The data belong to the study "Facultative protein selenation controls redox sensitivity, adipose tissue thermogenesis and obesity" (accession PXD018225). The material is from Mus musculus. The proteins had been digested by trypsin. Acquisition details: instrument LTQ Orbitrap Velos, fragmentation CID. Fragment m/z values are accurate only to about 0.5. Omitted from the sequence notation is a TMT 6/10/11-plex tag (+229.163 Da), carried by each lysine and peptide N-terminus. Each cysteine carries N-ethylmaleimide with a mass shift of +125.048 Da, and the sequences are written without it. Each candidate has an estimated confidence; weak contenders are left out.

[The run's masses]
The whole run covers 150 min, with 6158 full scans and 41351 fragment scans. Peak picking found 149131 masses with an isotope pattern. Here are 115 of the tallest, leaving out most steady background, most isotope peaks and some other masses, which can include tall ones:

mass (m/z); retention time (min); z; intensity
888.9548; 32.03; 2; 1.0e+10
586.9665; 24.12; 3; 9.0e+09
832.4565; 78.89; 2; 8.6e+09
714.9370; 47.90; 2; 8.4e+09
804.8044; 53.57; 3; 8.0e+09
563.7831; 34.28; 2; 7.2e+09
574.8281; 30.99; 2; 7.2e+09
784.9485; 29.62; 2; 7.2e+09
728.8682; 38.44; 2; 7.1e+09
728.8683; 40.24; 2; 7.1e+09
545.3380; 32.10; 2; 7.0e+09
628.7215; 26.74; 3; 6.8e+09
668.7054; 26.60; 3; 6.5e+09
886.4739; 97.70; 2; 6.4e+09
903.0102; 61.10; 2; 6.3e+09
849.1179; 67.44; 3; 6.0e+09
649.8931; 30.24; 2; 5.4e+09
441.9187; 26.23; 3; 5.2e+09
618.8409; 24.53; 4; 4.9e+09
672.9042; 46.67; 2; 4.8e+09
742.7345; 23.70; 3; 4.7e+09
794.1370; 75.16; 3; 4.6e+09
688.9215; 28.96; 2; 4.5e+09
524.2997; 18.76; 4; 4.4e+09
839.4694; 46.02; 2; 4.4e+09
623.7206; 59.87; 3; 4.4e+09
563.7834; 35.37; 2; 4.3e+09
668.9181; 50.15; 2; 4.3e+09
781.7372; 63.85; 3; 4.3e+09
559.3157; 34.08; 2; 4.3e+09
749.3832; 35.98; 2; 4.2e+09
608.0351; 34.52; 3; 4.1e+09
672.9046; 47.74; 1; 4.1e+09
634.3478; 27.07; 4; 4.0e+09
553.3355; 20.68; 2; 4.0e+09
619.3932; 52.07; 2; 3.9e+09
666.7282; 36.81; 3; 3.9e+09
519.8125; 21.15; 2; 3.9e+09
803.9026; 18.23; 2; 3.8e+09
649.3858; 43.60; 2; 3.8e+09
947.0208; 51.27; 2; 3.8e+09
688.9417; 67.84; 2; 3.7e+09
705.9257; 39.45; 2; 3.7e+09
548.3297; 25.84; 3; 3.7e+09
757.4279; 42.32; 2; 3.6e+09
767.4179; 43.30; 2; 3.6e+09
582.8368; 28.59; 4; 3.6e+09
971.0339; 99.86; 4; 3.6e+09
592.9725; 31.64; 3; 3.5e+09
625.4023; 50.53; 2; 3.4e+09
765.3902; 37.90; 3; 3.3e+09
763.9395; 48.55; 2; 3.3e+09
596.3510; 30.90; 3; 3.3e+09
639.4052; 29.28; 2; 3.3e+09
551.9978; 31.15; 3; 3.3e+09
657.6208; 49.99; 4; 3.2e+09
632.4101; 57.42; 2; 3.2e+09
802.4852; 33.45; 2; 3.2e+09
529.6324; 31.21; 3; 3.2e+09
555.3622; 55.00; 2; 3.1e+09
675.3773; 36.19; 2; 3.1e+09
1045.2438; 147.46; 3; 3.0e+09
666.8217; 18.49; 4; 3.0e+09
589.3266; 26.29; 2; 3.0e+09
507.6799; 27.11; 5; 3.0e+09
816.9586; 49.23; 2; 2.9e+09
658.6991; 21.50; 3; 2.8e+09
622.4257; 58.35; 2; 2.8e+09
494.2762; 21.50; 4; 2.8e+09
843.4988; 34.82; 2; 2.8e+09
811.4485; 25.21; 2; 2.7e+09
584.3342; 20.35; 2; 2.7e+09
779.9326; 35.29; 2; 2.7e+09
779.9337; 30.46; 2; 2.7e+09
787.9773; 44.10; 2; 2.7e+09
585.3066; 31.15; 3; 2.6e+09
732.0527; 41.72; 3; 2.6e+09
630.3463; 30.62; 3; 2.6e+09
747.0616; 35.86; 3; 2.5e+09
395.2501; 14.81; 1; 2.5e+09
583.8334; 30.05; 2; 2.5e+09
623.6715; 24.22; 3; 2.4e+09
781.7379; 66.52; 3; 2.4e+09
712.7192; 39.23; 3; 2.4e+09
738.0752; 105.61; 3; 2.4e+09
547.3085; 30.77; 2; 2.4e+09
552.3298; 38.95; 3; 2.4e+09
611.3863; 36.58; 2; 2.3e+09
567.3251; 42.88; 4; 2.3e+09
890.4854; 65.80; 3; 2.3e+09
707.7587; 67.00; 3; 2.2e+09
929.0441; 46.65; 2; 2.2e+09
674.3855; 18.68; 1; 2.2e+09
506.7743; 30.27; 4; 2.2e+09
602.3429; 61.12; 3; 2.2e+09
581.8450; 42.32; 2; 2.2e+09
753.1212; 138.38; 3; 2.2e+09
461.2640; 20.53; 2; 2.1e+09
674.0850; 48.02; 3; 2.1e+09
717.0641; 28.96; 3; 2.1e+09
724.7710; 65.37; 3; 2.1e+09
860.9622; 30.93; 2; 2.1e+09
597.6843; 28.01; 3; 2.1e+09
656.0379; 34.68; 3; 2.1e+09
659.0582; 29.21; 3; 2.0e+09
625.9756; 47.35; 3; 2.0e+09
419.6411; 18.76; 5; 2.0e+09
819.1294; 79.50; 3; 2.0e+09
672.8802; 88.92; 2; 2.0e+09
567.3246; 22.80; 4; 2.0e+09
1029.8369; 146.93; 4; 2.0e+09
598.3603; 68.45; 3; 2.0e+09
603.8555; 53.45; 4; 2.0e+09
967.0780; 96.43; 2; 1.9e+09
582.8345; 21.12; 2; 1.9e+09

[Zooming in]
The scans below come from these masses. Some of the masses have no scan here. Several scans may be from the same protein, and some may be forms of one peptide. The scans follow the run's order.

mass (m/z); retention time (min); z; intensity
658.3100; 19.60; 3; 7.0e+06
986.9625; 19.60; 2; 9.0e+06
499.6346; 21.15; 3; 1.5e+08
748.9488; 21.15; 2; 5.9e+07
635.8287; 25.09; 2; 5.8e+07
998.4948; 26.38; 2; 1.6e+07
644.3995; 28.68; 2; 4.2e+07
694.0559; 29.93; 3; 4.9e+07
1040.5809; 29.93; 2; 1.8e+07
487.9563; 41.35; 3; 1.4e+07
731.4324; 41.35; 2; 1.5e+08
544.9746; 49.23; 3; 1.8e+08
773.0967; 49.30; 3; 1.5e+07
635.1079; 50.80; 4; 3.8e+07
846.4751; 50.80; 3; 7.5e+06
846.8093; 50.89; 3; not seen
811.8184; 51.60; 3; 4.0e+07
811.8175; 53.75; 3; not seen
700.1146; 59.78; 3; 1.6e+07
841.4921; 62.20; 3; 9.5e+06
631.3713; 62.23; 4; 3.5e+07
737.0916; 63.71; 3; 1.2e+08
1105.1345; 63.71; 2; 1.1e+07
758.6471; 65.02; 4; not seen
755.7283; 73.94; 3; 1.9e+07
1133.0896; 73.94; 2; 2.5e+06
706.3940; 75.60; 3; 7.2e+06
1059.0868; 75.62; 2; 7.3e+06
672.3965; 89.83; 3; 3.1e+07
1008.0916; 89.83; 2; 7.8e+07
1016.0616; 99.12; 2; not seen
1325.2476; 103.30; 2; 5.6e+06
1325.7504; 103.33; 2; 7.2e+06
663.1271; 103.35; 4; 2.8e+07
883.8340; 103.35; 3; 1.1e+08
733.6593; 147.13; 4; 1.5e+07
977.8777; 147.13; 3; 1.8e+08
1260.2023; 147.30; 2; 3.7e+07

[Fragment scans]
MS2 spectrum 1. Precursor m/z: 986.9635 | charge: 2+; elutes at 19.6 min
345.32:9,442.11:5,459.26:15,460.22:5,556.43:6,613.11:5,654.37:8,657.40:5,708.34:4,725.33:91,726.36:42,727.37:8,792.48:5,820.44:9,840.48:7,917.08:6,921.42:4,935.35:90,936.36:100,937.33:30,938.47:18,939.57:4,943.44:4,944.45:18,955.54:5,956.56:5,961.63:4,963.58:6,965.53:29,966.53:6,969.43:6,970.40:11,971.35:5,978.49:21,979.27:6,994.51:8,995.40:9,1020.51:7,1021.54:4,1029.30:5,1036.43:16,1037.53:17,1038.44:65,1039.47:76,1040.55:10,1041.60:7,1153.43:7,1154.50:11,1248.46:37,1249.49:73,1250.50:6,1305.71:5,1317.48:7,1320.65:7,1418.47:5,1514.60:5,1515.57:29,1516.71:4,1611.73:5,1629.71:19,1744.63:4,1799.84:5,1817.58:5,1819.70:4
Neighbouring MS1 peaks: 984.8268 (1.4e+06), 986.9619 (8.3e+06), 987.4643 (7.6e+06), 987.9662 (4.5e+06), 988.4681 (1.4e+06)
ID: DNPTYDTPDAGTSFSR, secure, 99%
Protein: SH2B adapter protein 2 (Sh2b2, Q9JID9)
Fragment ions:
* 654.37 = y6
* 725.33 = y7
* 840.48 = y8
* 1038.44 = y10
* 1153.43 = y11
* 1514.60 = y14
* 345.32 = b1
* 459.26 = b2
* 556.43 = b3
* 657.40 = b4
* 820.44 = b5
* 935.35 = b6
* 1036.43 = b7
* 1248.46 = b9
* 708.34 = y7-NH3
* 1020.51 = y10-H2O
* 1611.73 = y15-NH3
* 442.11 = b2-NH3
* 792.48 = a5
* 460.22 = b2 isotope
* 726.36 = y7 isotope

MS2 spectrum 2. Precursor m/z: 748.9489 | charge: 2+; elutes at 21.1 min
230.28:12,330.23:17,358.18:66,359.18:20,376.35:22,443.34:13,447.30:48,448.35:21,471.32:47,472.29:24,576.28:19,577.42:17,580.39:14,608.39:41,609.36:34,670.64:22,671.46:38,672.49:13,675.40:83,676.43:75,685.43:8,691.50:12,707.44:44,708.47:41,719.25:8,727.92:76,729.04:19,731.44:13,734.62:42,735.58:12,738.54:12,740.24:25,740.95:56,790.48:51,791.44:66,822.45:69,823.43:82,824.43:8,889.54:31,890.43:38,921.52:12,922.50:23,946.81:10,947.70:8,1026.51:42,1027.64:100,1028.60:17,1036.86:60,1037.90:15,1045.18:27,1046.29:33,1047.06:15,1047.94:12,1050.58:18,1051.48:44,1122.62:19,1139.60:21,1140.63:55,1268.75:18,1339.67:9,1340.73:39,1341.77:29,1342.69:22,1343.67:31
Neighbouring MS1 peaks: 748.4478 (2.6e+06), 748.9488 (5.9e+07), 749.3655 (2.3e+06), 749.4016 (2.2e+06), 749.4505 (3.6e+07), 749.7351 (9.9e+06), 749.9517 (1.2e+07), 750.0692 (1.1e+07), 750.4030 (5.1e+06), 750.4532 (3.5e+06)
ID: QIHVDVEAK, secure, 99%
Protein: Utrophin (Utrn, E9Q6R7)
Fragment ions:
* 376.35 = y1
* 447.30 = y2
* 576.28 = y3
* 675.40 = y4
* 790.48 = y5
* 889.54 = y6
* 1026.51 = y7
* 1139.60 = y8
* 358.18 = b1
* 471.32 = b2
* 608.39 = b3
* 707.44 = b4
* 822.45 = b5
* 921.52 = b6
* 1050.58 = b7
* 1122.62 = y8-NH3
* 330.23 = a1
* 443.34 = a2
* 580.39 = a3
* 740.24 = p-H2O++
* 359.18 = b1 isotope

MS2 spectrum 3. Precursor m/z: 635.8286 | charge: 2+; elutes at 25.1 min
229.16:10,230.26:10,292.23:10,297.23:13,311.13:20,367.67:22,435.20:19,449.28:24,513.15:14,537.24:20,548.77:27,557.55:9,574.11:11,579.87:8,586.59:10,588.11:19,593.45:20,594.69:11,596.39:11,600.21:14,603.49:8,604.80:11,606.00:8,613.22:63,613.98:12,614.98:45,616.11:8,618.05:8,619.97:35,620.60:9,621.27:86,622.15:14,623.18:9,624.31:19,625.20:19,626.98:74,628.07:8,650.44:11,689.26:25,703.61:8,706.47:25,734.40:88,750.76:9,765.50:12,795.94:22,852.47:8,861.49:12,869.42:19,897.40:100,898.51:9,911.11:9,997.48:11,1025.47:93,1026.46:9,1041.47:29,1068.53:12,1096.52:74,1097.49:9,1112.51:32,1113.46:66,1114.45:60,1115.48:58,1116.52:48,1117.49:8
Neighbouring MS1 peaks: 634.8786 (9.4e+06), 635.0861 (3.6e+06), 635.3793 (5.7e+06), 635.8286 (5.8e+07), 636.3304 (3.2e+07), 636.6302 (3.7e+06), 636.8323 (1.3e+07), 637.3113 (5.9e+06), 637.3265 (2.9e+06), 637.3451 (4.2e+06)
ID: CYIYQAR, uncertain, 45%; alternatively CYLYQAR, uncertain, 45%
Leucine and isoleucine cannot be told apart here.
Protein: Myoferlin (Myof, Q69ZN7) (or a close relative)
Fragment ions (top candidate):
* 537.24 = y4
* 650.44 = y5
* 621.27 = b2
* 734.40 = b3
* 897.40 = b4
* 1025.47 = b5
* 1096.52 = b6
* 229.16 = y2-NH3
* 869.42 = a4
* 997.48 = a5
* 1068.53 = a6
* 626.98 = p-H2O++
* 622.15 = b2 isotope
* 898.51 = b4 isotope
* 1026.46 = b5 isotope
* 1097.49 = b6 isotope

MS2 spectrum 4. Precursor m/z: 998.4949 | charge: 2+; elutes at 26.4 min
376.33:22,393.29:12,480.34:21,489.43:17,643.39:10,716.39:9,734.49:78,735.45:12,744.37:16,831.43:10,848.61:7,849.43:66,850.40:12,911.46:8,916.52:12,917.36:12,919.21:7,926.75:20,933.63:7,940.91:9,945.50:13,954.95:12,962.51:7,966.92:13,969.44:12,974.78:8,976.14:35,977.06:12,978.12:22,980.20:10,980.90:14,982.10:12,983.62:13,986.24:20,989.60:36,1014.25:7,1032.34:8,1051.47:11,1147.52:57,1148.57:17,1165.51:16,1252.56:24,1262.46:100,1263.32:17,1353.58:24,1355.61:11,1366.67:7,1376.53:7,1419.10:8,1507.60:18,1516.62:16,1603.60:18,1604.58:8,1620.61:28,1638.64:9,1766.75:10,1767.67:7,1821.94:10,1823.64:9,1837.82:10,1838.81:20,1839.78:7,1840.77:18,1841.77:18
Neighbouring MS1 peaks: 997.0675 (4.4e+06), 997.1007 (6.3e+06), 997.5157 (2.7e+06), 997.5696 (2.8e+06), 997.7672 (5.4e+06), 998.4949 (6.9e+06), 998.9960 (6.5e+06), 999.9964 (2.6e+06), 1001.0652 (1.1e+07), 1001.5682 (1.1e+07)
ID: YSYTSNSDDNMLK, secure, 99%
Protein: BTB/POZ domain-containing adapter for CUL3-mediated RhoA degradation protein 3 (Kctd10, Q922M3)
Fragment ions:
* 376.33 = y1
* 489.43 = y2
* 734.49 = y4
* 849.43 = y5
* 1051.47 = y7
* 1165.51 = y8
* 1252.56 = y9
* 1353.58 = y10
* 1516.62 = y11
* 393.29 = b1
* 480.34 = b2
* 643.39 = b3
* 744.37 = b4
* 831.43 = b5
* 945.50 = b6
* 1032.34 = b7
* 1147.52 = b8
* 1262.46 = b9
* 1376.53 = b10
* 1507.60 = b11
* 1620.61 = b12
* 1014.25 = b7-H2O
* 716.39 = y4-H2O or a4
* 1603.60 = y12 or b12-NH3
* 989.60 = p-H2O++
* 735.45 = y4 isotope
* 850.40 = y5 isotope
* 1148.57 = b8 isotope
* 1263.32 = b9 isotope

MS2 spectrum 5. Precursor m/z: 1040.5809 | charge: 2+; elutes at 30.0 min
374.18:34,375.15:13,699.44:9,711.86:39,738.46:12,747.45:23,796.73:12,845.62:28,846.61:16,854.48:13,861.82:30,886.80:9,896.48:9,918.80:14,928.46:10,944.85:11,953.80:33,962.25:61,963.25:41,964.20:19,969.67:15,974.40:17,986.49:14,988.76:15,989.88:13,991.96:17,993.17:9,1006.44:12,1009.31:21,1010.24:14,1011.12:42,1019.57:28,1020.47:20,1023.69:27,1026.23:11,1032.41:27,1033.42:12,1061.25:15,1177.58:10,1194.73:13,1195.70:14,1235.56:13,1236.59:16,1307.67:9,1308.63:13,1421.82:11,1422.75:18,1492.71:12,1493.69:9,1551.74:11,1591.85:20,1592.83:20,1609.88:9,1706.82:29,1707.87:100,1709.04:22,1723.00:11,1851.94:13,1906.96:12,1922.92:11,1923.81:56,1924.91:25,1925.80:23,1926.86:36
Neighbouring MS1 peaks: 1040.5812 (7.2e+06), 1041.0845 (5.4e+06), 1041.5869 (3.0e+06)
ID: EKEYSVLNAVDQAR, secure, 99%
Protein: Utrophin (Utrn, E9Q6R7)
Fragment ions:
* 374.18 = y3
* 1235.56 = y11
* 861.82 = y13++
* 845.62 = b3
* 1194.73 = b6
* 1307.67 = b7
* 1421.82 = b8
* 711.86 = b8++
* 1492.71 = b9
* 1591.85 = b10
* 1706.82 = b11
* 953.80 = b13++
* 699.44 = b2-NH3
* 1177.58 = b6-NH3
* 846.61 = b3 isotope
* 1493.69 = b9 isotope
* 1592.83 = b10 isotope

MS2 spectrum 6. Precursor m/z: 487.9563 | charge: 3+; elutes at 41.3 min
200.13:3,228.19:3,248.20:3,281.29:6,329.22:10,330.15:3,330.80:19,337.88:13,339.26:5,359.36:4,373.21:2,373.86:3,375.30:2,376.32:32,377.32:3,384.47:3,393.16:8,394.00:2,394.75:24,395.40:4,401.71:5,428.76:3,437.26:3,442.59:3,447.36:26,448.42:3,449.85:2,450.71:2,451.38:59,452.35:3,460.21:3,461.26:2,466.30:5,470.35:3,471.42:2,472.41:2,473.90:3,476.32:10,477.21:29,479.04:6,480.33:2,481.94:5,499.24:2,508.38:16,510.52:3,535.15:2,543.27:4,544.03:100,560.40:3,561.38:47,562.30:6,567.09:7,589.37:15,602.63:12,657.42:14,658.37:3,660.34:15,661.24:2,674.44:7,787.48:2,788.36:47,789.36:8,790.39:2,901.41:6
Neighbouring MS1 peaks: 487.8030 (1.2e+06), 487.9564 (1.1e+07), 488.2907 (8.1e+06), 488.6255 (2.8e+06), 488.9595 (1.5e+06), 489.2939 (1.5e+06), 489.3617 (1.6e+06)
ID: DMLAQLNAK, secure, 99%
Protein: Utrophin (Utrn, E9Q6R7)
Fragment ions:
* 376.32 = y1
* 447.36 = y2
* 561.38 = y3
* 674.44 = y4
* 337.88 = y4++
* 437.26 = y6++
* 476.32 = b2
* 589.37 = b3
* 660.34 = b4
* 330.80 = b4++
* 788.36 = b5
* 394.75 = b5++
* 451.38 = b6++
* 508.38 = b7++
* 544.03 = b8++
* 657.42 = y4-NH3
* 377.32 = y1 isotope
* 448.42 = y2 isotope
* 562.30 = y3 isotope
* 658.37 = y4-NH3 isotope
* 661.24 = b4 isotope
* 789.36 = b5 isotope

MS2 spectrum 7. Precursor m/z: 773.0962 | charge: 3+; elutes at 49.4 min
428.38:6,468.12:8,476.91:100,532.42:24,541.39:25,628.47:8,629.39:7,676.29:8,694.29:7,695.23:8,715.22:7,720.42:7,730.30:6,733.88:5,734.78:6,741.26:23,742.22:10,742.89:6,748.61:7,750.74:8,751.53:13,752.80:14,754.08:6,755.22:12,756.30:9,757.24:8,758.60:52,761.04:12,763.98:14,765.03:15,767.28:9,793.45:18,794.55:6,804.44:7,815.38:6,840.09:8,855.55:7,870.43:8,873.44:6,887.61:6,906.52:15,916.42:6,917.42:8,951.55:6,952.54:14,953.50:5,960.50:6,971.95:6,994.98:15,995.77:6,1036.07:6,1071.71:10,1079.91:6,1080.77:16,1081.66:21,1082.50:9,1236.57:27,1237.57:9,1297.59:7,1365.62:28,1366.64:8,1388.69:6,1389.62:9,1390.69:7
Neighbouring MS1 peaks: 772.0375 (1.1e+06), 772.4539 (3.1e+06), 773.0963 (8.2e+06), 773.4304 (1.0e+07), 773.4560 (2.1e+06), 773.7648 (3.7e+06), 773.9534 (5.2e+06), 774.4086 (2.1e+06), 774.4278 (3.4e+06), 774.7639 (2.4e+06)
ID: VSMFVLGTGDEPPPEKR, secure, 99%
Protein: Myoferlin (Myof, Q69ZN7)
Fragment ions:
* 532.42 = y2
* 758.60 = y4
* 855.55 = y5
* 428.38 = y5++
* 952.54 = y6
* 476.91 = y6++
* 1081.66 = y7
* 541.39 = y7++
* 951.55 = y15++
* 994.98 = y16++
* 694.29 = b4
* 793.45 = b5
* 906.52 = b6
* 1236.57 = b10
* 1365.62 = b11
* 676.29 = b4-H2O
* 767.28 = p-H2O+++
* 794.55 = b5 isotope
* 953.50 = y6 isotope
* 1082.50 = y7 isotope
* 1237.57 = b10 isotope
* 1366.64 = b11 isotope

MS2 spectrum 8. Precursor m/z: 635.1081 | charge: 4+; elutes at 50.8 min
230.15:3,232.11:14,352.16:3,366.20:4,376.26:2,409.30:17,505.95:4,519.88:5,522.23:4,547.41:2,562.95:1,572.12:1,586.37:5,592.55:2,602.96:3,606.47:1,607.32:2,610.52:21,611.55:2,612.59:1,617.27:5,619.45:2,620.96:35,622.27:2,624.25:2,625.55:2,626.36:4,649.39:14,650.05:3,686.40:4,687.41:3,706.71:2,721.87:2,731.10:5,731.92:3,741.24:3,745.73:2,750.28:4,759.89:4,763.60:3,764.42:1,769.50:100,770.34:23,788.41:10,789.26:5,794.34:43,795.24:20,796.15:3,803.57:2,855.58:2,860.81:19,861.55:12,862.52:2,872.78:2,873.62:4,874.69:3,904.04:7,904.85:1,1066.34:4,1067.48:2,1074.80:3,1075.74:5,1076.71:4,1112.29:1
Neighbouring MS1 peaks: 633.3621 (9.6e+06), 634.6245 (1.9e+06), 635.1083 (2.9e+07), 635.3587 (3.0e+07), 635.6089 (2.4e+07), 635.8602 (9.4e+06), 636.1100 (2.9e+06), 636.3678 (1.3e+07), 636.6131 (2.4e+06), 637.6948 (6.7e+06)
ID: SGKPPISDMFSDLKDGR, secure, 99%
Protein: Utrophin (Utrn, E9Q6R7)
Fragment ions:
* 232.11 = y2
* 409.30 = y5++
* 649.39 = y9++
* 750.28 = y11++
* 855.58 = y13++
* 904.04 = y14++
* 366.20 = b3++
* 519.88 = b6++
* 620.96 = b8++
* 759.89 = b10++
* 803.57 = b11++
* 860.81 = b12++
* 769.50 = b15+++
* 788.41 = b16+++
* 794.34 = b11-H2O++

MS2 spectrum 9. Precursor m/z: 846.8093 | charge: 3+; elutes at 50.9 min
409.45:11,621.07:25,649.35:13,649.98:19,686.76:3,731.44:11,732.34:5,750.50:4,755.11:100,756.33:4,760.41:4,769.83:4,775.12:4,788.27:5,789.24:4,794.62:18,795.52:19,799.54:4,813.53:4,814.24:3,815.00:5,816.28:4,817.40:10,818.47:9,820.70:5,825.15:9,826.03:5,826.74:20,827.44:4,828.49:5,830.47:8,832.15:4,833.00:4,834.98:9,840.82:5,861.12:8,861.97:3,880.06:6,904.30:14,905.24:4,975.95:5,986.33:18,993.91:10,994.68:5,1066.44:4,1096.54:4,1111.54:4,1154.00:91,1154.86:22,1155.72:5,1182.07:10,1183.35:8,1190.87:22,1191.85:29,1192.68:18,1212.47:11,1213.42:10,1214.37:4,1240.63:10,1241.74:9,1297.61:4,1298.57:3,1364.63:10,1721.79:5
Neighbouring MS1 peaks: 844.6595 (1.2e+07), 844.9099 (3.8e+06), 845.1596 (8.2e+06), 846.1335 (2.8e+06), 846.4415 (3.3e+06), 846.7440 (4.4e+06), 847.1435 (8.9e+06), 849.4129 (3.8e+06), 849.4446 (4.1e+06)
ID: SGKPPISDMFSDLKDGR at M+1, secure, 99%
Protein: Utrophin (Utrn, E9Q6R7)
Fragment ions:
* 817.40 = y5
* 409.45 = y5++
* 1297.61 = y9
* 649.35 = y9++
* 750.50 = y11++
* 904.30 = y14++
* 731.44 = b3
* 828.49 = b4
* 1240.63 = b8
* 621.07 = b8++
* 861.12 = b12++
* 1154.00 = b15++
* 1182.07 = b16++
* 799.54 = y5-H2O
* 794.62 = b11-H2O++
* 732.34 = b3 isotope
* 1241.74 = b8 isotope
* 1298.57 = y9 isotope

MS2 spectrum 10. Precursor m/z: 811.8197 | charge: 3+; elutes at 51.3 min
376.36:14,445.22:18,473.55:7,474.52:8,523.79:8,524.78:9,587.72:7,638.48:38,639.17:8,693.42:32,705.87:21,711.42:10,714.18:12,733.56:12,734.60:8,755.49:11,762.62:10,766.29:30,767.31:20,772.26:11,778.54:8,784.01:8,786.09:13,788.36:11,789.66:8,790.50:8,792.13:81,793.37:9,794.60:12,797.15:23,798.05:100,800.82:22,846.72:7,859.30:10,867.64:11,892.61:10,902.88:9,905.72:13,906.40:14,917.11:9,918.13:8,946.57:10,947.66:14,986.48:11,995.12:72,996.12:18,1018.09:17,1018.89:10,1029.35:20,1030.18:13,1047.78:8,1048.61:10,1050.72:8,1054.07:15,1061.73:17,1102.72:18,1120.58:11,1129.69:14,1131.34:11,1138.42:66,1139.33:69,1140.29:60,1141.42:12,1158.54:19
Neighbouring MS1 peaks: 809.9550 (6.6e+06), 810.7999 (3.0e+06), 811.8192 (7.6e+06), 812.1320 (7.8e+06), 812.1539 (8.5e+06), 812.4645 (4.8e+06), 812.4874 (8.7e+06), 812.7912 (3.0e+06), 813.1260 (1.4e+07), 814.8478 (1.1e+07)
ID: SQPGPAYLDTLNTLKK, secure, 99%
Protein: Utrophin (Utrn, E9Q6R7)
Fragment ions:
* 376.36 = y1
* 733.56 = y2
* 846.72 = y3
* 947.66 = y4
* 474.52 = y4++
* 1061.73 = y5
* 638.48 = y7++
* 946.57 = y13++
* 995.12 = y14++
* 445.22 = b2
* 1158.54 = b9
* 794.60 = b13++
* 734.60 = y2 isotope

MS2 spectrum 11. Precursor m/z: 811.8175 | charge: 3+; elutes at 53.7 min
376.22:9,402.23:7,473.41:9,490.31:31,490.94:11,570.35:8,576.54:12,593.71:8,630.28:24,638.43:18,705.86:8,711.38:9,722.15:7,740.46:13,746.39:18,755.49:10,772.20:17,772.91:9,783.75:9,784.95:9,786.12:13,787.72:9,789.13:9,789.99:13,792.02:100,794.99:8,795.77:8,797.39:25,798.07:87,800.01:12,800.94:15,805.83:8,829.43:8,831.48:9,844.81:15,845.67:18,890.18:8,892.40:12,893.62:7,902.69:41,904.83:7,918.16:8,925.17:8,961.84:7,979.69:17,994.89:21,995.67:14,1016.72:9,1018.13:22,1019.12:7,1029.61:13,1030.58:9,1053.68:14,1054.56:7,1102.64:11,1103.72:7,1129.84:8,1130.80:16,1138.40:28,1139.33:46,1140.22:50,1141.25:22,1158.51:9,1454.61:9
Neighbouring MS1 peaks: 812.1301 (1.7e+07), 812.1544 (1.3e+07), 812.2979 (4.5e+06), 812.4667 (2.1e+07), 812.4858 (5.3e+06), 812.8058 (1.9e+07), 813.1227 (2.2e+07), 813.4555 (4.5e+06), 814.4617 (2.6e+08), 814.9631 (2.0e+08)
Same precursor as scan 10, but 2 min later. Recurring here: that scan's b9, y1 and y7++.
ID: SQPGPAYLDTLNTLKK, probable, 90%
Protein: Utrophin (Utrn, E9Q6R7)
Fragment ions:
* 376.22 = y1
* 638.43 = y7++
* 918.16 = y12++
* 1158.51 = b9
* 630.28 = b10++
* 1029.61 = b15++
* 805.83 = p-H2O+++

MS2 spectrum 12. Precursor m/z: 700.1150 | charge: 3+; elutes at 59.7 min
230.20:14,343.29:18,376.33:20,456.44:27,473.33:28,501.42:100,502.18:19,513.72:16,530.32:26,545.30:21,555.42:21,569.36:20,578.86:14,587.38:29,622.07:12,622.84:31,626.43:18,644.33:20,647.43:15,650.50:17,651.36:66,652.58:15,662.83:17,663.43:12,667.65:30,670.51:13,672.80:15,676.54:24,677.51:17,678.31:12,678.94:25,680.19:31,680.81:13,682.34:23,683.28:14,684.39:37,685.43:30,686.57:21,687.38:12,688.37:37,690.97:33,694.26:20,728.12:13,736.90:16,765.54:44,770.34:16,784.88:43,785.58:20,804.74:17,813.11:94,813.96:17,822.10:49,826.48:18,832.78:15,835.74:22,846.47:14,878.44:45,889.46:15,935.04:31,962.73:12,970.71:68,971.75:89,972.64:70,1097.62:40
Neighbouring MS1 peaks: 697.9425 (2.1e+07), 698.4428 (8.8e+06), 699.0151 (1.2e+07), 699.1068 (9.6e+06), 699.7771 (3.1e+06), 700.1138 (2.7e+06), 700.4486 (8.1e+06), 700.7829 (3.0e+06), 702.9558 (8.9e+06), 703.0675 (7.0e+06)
ID: LLIGLSVGDKNPGK, secure, 99%
Protein: Bridge-like lipid transfer protein family member 2 (Bltp2, Q5SYL3)
Fragment ions:
* 376.33 = y1
* 530.32 = y3
* 644.33 = y4
* 501.42 = y5++
* 587.38 = y7++
* 680.19 = y9++
* 736.90 = y10++
* 765.54 = y11++
* 822.10 = y12++
* 878.44 = y13++
* 343.29 = b1
* 456.44 = b2
* 569.36 = b3
* 626.43 = b4
* 826.48 = b6
* 1097.62 = b9
* 784.88 = b11++
* 728.12 = b10++ or y10-H2O++
* 694.26 = p-H2O+++

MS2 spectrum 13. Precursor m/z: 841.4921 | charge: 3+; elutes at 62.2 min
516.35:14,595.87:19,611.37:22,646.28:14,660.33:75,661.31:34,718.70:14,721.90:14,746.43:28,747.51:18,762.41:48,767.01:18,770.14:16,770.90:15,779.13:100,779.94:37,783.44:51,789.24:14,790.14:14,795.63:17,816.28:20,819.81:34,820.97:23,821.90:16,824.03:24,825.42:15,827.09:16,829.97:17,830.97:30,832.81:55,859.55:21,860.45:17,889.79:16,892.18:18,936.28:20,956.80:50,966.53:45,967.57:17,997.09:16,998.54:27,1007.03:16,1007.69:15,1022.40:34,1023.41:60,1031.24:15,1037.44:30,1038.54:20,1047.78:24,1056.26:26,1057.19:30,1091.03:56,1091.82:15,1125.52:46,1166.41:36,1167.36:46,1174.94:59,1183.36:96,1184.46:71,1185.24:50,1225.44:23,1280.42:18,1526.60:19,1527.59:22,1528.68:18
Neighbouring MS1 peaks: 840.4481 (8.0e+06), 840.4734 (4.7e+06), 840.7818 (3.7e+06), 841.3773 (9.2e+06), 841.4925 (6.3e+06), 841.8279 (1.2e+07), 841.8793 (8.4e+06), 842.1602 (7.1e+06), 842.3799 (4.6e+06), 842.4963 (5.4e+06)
ID: LGMSQIPQKDLLETVHVR, secure, 99%
Protein: Utrophin (Utrn, E9Q6R7)
Fragment ions:
* 611.37 = y5
* 966.53 = y8
* 832.81 = y12++
* 1091.03 = y17++
* 746.43 = b5
* 859.55 = b6
* 779.13 = b10++
* 892.18 = b12++
* 956.80 = b13++
* 1007.03 = b14++
* 1125.52 = b16++
* 1174.94 = b17++
* 770.14 = b10-H2O++
* 1047.78 = b15-H2O++
* 967.57 = y8 isotope

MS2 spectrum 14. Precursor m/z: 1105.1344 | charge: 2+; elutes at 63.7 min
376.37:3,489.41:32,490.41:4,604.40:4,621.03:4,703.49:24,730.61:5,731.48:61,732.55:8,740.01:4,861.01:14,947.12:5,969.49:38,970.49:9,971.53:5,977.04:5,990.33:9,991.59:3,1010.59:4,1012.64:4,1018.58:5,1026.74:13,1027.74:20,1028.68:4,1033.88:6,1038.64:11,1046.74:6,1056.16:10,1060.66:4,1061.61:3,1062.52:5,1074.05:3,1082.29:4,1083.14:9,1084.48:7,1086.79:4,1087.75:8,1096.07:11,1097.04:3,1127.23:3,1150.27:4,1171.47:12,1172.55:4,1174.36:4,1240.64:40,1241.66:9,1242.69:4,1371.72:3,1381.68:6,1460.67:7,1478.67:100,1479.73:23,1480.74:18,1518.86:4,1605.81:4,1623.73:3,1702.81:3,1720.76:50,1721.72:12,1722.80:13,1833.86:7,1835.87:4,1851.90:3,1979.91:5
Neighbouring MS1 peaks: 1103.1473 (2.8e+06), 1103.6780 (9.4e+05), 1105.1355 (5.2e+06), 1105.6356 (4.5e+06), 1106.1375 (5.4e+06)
ID: SGKPPISDMFSDLK, secure, 99%
Protein: Utrophin (Utrn, E9Q6R7)
Fragment ions:
* 376.37 = y1
* 489.41 = y2
* 604.40 = y3
* 969.49 = y6
* 1084.48 = y7
* 1171.47 = y8
* 1381.68 = y10
* 1478.67 = y11
* 740.01 = y11++
* 1835.87 = y12
* 947.12 = y13++
* 731.48 = b3
* 1038.64 = b6
* 1240.64 = b8
* 1371.72 = b9
* 1518.86 = b10
* 1605.81 = b11
* 1720.76 = b12
* 861.01 = b12++
* 1833.86 = b13
* 1460.67 = y11-H2O
* 1702.81 = b12-H2O
* 703.49 = a3
* 1010.59 = a6
* 1096.07 = p-H2O++
* 490.41 = y2 isotope
* 732.55 = b3 isotope
* 970.49 = y6 isotope
* 1172.55 = y8 isotope
* 1241.66 = b8 isotope
* 1479.73 = y11 isotope
* 1721.72 = b12 isotope

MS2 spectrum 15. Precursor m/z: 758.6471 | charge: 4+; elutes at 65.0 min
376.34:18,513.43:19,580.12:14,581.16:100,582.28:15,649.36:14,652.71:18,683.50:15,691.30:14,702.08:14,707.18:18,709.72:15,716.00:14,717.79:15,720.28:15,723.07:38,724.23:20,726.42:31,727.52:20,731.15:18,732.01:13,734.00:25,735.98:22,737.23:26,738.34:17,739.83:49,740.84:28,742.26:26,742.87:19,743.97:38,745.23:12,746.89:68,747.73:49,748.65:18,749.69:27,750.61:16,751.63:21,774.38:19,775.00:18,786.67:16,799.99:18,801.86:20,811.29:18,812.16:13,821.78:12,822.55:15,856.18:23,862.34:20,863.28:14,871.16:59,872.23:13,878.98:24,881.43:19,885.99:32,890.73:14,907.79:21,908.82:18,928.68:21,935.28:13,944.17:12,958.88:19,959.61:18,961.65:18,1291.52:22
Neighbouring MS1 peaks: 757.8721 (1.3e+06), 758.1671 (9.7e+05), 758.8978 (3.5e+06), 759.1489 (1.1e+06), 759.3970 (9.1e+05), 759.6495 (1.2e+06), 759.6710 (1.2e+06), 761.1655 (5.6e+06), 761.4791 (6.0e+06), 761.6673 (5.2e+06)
ID: FCEQVNTDPSGPTHAPWLLAHK, uncertain, 50%; alternatively anything else, uncertain, 50%
Protein: ADP-ribosylation factor-binding protein GGA2 (Gga2, Q6P5E6), if the peptide is right
Fragment ions:
* 376.34 = y1
* 513.43 = y2
* 702.08 = y10++
* 822.55 = y13++
* 871.16 = y14++
* 581.16 = y14+++
* 928.68 = y15++
* 885.99 = y21+++
* 862.34 = b4
* 1291.52 = b8
* 863.28 = b4 isotope

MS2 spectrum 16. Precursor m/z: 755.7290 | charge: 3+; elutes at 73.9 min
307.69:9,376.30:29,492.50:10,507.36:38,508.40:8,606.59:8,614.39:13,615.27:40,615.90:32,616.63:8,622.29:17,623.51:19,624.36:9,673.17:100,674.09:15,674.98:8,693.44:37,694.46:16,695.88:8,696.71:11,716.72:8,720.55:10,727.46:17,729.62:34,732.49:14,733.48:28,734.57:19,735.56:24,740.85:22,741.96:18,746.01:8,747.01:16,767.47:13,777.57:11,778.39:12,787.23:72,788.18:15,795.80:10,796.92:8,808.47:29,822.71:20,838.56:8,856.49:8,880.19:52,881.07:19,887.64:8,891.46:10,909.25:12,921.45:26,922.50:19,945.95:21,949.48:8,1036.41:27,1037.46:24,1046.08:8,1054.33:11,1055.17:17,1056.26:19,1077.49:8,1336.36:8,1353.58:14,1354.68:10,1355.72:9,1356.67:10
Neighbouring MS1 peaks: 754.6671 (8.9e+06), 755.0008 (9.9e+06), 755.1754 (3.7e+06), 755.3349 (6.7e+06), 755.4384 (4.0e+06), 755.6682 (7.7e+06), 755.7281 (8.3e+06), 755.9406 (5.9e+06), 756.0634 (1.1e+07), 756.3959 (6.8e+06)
ID: LRDLQGAMDDLDADMK, secure, 99%
Protein: Utrophin (Utrn, E9Q6R7)
Fragment ions:
* 376.30 = y1
* 507.36 = y2
* 622.29 = y3
* 693.44 = y4
* 808.47 = y5
* 921.45 = y6
* 1036.41 = y7
* 1353.58 = y10
* 614.39 = b3
* 307.69 = b3++
* 727.46 = b4
* 492.50 = b7++
* 615.27 = b9++
* 673.17 = b10++
* 729.62 = b11++
* 787.23 = b12++
* 822.71 = b13++
* 880.19 = b14++
* 945.95 = b15++
* 838.56 = b5-NH3
* 606.59 = b9-H2O++
* 720.55 = b11-H2O++
* 508.40 = y2 isotope
* 694.46 = y4 isotope
* 922.50 = y6 isotope
* 1354.68 = y10 isotope

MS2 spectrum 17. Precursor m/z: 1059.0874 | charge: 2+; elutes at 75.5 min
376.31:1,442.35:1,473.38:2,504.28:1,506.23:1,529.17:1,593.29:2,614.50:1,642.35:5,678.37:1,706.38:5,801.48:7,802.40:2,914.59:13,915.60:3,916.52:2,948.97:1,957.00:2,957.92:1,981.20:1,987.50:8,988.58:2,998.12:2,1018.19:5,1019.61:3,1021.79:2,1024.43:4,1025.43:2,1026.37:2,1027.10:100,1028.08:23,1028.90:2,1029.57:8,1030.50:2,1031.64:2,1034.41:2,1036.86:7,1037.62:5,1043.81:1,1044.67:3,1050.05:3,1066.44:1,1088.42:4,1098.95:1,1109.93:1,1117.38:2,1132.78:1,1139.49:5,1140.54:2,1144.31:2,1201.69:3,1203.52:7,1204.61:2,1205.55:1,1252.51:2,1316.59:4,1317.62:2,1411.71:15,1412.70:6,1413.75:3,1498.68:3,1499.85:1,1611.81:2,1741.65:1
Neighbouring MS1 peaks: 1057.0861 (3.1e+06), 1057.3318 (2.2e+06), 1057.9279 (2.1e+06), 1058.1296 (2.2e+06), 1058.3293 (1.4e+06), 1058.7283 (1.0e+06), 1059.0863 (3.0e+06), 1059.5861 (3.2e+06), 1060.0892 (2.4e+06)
ID: M(+15.99)ESLPLGDDLPSLQK, secure, 99%
Protein: Utrophin (Utrn, E9Q6R7)
Fragment ions:
* 504.28 = y2
* 801.48 = y5
* 914.59 = y6
* 1029.57 = y7
* 1201.69 = y9
* 1411.71 = y11
* 1611.81 = y13
* 593.29 = b3
* 706.38 = b4
* 916.52 = b6
* 1088.42 = b8
* 1203.52 = b9
* 1316.59 = b10
* 1050.05 = p-H2O++
* 802.40 = y5 isotope
* 915.60 = y6 isotope
* 1030.50 = y7 isotope
* 1204.61 = b9 isotope
* 1317.62 = b10 isotope
* 1412.70 = y11 isotope

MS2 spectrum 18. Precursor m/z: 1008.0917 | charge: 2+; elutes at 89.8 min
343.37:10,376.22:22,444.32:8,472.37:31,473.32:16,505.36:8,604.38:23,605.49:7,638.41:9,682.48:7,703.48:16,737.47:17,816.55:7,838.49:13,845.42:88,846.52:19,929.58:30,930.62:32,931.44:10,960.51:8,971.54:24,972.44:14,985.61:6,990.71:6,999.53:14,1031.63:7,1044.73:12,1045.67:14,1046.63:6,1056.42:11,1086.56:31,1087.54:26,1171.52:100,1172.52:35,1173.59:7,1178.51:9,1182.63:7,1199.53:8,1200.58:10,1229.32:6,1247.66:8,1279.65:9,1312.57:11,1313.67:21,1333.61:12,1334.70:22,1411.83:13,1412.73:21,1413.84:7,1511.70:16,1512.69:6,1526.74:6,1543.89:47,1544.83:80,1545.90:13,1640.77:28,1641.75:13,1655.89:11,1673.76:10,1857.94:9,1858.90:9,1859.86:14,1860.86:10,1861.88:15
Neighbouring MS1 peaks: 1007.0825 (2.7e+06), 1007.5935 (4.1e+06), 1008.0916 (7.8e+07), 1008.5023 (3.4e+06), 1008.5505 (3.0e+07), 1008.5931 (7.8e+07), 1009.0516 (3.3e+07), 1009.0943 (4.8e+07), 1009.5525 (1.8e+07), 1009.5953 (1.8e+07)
ID: LEPISSDDLLVVEK, secure, 99%
Protein: Myoferlin (Myof, Q69ZN7)
Fragment ions:
* 376.22 = y1
* 505.36 = y2
* 604.38 = y3
* 703.48 = y4
* 816.55 = y5
* 929.58 = y6
* 1044.73 = y7
* 1333.61 = y10
* 1543.89 = y12
* 343.37 = b1
* 472.37 = b2
* 682.48 = b4
* 971.54 = b7
* 1086.56 = b8
* 1199.53 = b9
* 1411.83 = b11
* 1526.74 = y12-NH3
* 1655.89 = y13-NH3
* 838.49 = b6-H2O
* 1182.63 = b9-NH3
* 444.32 = a2
* 605.49 = y3 isotope
* 972.44 = b7 isotope
* 1087.54 = b8 isotope

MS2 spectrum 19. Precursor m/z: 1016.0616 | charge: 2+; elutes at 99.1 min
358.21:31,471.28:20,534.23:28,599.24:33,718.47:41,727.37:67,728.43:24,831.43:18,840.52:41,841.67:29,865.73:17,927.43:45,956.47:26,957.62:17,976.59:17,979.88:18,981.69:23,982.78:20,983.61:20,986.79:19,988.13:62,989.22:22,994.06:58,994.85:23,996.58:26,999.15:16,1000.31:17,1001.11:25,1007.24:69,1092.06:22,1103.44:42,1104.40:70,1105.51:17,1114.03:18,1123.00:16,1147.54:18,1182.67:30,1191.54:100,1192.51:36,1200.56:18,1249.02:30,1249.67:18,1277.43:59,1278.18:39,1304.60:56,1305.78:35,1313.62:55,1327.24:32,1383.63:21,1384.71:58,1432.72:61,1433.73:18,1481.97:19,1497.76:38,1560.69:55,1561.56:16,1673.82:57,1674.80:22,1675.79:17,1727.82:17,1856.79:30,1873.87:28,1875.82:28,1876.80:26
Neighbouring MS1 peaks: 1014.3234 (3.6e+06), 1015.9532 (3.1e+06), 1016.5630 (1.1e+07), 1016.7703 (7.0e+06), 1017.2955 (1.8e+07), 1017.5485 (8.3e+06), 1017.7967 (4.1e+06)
ID: QLQQLSSWLALTEER, secure, 99%
Protein: Utrophin (Utrn, E9Q6R7)
Fragment ions:
* 534.23 = y4
* 718.47 = y6
* 831.43 = y7
* 1104.40 = y9
* 1191.54 = y10
* 1304.60 = y11
* 1432.72 = y12
* 1560.69 = y13
* 1673.82 = y14
* 358.21 = b1
* 471.28 = b2
* 599.24 = b3
* 727.37 = b4
* 840.52 = b5
* 927.43 = b6
* 1200.56 = b8
* 1313.62 = b9
* 1384.71 = b10
* 1497.76 = b11
* 1727.82 = b13
* 1856.79 = b14
* 996.58 = b7-H2O
* 1182.67 = b8-H2O
* 1007.24 = p-H2O++
* 728.43 = b4 isotope
* 841.67 = b5 isotope
* 1105.51 = y9 isotope
* 1192.51 = y10 isotope
* 1305.78 = y11 isotope
* 1433.73 = y12 isotope
* 1561.56 = y13 isotope
* 1674.80 = y14 isotope

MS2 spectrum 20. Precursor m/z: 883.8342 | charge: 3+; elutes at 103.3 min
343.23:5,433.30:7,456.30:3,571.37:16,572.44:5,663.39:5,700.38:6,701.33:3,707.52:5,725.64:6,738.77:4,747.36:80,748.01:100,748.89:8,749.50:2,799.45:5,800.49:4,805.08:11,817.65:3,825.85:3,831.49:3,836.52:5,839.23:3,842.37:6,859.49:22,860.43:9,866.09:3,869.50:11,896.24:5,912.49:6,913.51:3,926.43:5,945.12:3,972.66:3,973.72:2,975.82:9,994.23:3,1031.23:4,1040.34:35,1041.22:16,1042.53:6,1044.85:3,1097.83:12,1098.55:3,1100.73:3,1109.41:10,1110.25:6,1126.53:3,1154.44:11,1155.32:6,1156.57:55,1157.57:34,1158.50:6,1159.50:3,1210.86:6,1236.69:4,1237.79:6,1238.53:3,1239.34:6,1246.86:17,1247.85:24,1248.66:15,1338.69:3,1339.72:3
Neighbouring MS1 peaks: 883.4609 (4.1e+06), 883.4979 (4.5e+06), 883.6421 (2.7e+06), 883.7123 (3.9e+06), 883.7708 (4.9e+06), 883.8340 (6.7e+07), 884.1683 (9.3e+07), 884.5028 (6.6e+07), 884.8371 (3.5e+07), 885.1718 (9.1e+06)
ID: LIDEVIEDTRYTLPVTEGK, secure, 99%
Protein: Myoferlin (Myof, Q69ZN7)
Fragment ions:
* 433.30 = y2
* 663.39 = y4
* 859.49 = y6
* 972.66 = y7
* 1236.69 = y9
* 747.36 = y11++
* 805.08 = y12++
* 869.50 = y13++
* 975.82 = y15++
* 1040.34 = y16++
* 1097.83 = y17++
* 1154.44 = y18++
* 343.23 = b1
* 456.30 = b2
* 571.37 = b3
* 700.38 = b4
* 799.45 = b5
* 912.49 = b6
* 1156.57 = b8
* 707.52 = b10++
* 994.23 = b15++
* 1109.41 = b17++
* 572.44 = b3 isotope
* 701.33 = b4 isotope
* 860.43 = y6 isotope
* 913.51 = b6 isotope
* 973.72 = y7 isotope
* 1157.57 = b8 isotope

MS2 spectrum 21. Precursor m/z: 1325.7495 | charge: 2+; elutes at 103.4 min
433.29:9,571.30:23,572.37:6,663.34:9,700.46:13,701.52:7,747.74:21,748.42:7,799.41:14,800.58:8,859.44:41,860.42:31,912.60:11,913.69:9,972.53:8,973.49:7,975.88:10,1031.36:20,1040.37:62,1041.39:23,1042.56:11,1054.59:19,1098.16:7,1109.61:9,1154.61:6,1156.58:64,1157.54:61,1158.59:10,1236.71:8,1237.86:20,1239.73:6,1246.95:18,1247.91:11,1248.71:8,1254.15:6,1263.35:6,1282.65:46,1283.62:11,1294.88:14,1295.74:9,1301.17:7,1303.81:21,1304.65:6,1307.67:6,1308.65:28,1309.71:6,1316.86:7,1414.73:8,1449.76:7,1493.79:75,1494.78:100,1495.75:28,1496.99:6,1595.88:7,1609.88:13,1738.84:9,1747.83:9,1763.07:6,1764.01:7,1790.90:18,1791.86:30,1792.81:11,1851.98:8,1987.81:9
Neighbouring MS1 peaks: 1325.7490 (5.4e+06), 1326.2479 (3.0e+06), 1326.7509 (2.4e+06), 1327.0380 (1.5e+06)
ID: LIDEVIEDTRYTLPVTEGK at M+1, secure, 99%
Protein: Myoferlin (Myof, Q69ZN7)
Fragment ions:
* 433.29 = y2
* 663.34 = y4
* 859.44 = y6
* 972.53 = y7
* 1236.71 = y9
* 1493.79 = y11
* 1040.37 = y16++
* 1154.61 = y18++
* 571.30 = b3
* 700.46 = b4
* 799.41 = b5
* 912.60 = b6
* 1156.58 = b8
* 1790.90 = b13
* 1239.73 = b9-H2O
* 1763.07 = a13
* 572.37 = b3 isotope
* 701.52 = b4 isotope
* 800.58 = b5 isotope

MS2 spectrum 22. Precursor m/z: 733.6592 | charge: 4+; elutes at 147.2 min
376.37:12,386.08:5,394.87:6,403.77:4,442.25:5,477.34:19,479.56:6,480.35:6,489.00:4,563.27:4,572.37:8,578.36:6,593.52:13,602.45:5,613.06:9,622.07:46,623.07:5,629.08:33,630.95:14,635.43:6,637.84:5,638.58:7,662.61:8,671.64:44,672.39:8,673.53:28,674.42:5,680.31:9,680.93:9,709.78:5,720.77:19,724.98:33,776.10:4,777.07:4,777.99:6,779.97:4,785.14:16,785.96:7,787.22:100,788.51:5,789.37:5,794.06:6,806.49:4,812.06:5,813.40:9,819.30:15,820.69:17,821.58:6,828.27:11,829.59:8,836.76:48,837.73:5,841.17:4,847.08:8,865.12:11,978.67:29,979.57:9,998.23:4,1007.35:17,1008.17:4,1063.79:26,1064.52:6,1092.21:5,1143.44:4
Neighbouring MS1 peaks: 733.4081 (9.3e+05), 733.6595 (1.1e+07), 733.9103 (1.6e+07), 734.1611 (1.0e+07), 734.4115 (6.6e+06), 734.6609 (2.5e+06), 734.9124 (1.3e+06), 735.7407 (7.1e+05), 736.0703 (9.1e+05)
ID: LVSDDLDSSLANLVGNLGIGNGTTK, secure, 99%
Protein: Phosphatidylinositol-binding clathrin assembly protein (Picalm, Q7M6Y3)
Fragment ions:
* 376.37 = y1
* 477.34 = y2
* 578.36 = y3
* 635.43 = y4
* 806.49 = y6
* 630.95 = y11++
* 680.31 = y12++
* 794.06 = y14++
* 829.59 = y15++
* 442.25 = b2
* 673.53 = b11++
* 787.22 = b13++
* 836.76 = b14++
* 865.12 = b15++
* 978.67 = b17++
* 1007.35 = b18++
* 1063.79 = b19++
* 1092.21 = b20++
* 788.51 = y6-H2O
* 785.14 = y14-H2O++
* 820.69 = y15-H2O++

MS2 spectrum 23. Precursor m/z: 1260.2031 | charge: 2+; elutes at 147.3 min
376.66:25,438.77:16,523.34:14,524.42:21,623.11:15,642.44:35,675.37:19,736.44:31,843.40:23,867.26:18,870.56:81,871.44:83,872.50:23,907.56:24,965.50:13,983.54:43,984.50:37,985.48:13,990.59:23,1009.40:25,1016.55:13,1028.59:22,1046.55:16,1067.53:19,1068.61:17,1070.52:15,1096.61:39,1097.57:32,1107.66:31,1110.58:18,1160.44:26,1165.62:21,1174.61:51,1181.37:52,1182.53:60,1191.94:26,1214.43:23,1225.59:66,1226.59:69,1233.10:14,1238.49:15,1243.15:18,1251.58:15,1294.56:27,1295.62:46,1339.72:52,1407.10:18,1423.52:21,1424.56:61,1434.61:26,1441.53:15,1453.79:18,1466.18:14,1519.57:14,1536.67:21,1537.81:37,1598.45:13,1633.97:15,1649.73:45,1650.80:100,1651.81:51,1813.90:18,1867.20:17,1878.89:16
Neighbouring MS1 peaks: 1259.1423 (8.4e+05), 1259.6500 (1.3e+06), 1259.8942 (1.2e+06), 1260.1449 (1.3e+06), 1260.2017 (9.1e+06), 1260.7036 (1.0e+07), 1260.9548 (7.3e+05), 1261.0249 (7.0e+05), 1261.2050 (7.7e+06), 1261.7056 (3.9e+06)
ID: ALCLDLLELNTTNEVFK, secure, 99%
Protein: Utrophin (Utrn, E9Q6R7)
Fragment ions:
* 523.34 = y2
* 1067.53 = y7
* 1181.37 = y8
* 1294.56 = y9
* 1423.52 = y10
* 1536.67 = y11
* 1649.73 = y12
* 642.44 = b3
* 870.56 = b5
* 983.54 = b6
* 1096.61 = b7
* 1225.59 = b8
* 965.50 = b6-H2O
* 1434.61 = b10-H2O
* 1097.57 = b7 isotope

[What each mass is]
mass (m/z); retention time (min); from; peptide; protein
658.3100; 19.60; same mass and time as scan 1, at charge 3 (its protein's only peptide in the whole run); DNPTYDTPDAGTSFSR; Sh2b2 (rests on one peptide)
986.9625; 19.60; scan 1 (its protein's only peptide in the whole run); DNPTYDTPDAGTSFSR; Sh2b2 (rests on one peptide)
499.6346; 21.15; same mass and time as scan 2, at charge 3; QIHVDVEAK; Utrn
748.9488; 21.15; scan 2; QIHVDVEAK; Utrn
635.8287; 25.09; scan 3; CYIYQAR (I or L uncertain); Myof (or a close relative)
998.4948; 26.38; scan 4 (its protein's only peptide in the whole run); YSYTSNSDDNMLK; Kctd10 (rests on one peptide)
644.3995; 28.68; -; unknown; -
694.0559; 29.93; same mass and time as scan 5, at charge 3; EKEYSVLNAVDQAR; Utrn
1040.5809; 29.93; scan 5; EKEYSVLNAVDQAR; Utrn
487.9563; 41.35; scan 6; DMLAQLNAK; Utrn
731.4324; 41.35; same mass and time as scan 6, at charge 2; DMLAQLNAK; Utrn
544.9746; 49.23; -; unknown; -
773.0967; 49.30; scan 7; VSMFVLGTGDEPPPEKR; Myof
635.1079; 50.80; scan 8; SGKPPISDMFSDLKDGR; Utrn
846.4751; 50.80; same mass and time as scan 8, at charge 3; SGKPPISDMFSDLKDGR; Utrn
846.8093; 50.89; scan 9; SGKPPISDMFSDLKDGR at M+1; Utrn
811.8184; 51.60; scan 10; SQPGPAYLDTLNTLKK; Utrn
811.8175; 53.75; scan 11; SQPGPAYLDTLNTLKK; Utrn
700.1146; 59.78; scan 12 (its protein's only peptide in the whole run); LLIGLSVGDKNPGK; Bltp2 (rests on one peptide)
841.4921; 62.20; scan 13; LGMSQIPQKDLLETVHVR; Utrn
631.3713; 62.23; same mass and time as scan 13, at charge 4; LGMSQIPQKDLLETVHVR; Utrn
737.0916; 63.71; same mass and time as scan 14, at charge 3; SGKPPISDMFSDLK; Utrn
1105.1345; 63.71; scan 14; SGKPPISDMFSDLK; Utrn
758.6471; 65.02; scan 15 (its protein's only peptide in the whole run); FCEQVNTDPSGPTHAPWLLAHK (only a guess); Gga2, if the peptide is right (rests on one peptide)
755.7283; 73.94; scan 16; LRDLQGAMDDLDADMK; Utrn
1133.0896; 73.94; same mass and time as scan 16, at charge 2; LRDLQGAMDDLDADMK; Utrn
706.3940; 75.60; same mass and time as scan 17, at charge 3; M(+15.99)ESLPLGDDLPSLQK; Utrn
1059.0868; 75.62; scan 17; M(+15.99)ESLPLGDDLPSLQK; Utrn
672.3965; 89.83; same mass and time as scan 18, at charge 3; LEPISSDDLLVVEK; Myof
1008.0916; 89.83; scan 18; LEPISSDDLLVVEK; Myof
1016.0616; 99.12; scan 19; QLQQLSSWLALTEER; Utrn
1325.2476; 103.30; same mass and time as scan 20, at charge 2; LIDEVIEDTRYTLPVTEGK; Myof
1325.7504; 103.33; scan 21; LIDEVIEDTRYTLPVTEGK at M+1; Myof
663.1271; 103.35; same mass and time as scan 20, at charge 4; LIDEVIEDTRYTLPVTEGK; Myof
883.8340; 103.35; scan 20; LIDEVIEDTRYTLPVTEGK; Myof
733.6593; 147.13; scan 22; LVSDDLDSSLANLVGNLGIGNGTTK; Picalm
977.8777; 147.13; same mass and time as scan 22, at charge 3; LVSDDLDSSLANLVGNLGIGNGTTK; Picalm
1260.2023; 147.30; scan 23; ALCLDLLELNTTNEVFK; Utrn

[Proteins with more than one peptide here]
- Scans 2, 5, 6, 8, 9, 10, 11, 13, 14, 16, 17, 19 and 23: 11 peptides of Utrophin (Utrn, E9Q6R7). These scans cover residues 48-64, 426-440, 444-458, 642-659, 681-689, 906-921, 1948-1956, 2609-2622, 2691-2706 and 2873-2889 of its 3430 residues.
- Scans 3, 7, 18, 20 and 21: 4 peptides of Myoferlin (Myof, Q69ZN7). These scans cover residues 318-334, 541-554, 681-699 and 1130-1136 of its 2048 residues. 1 of the peptides could also come from a close relative.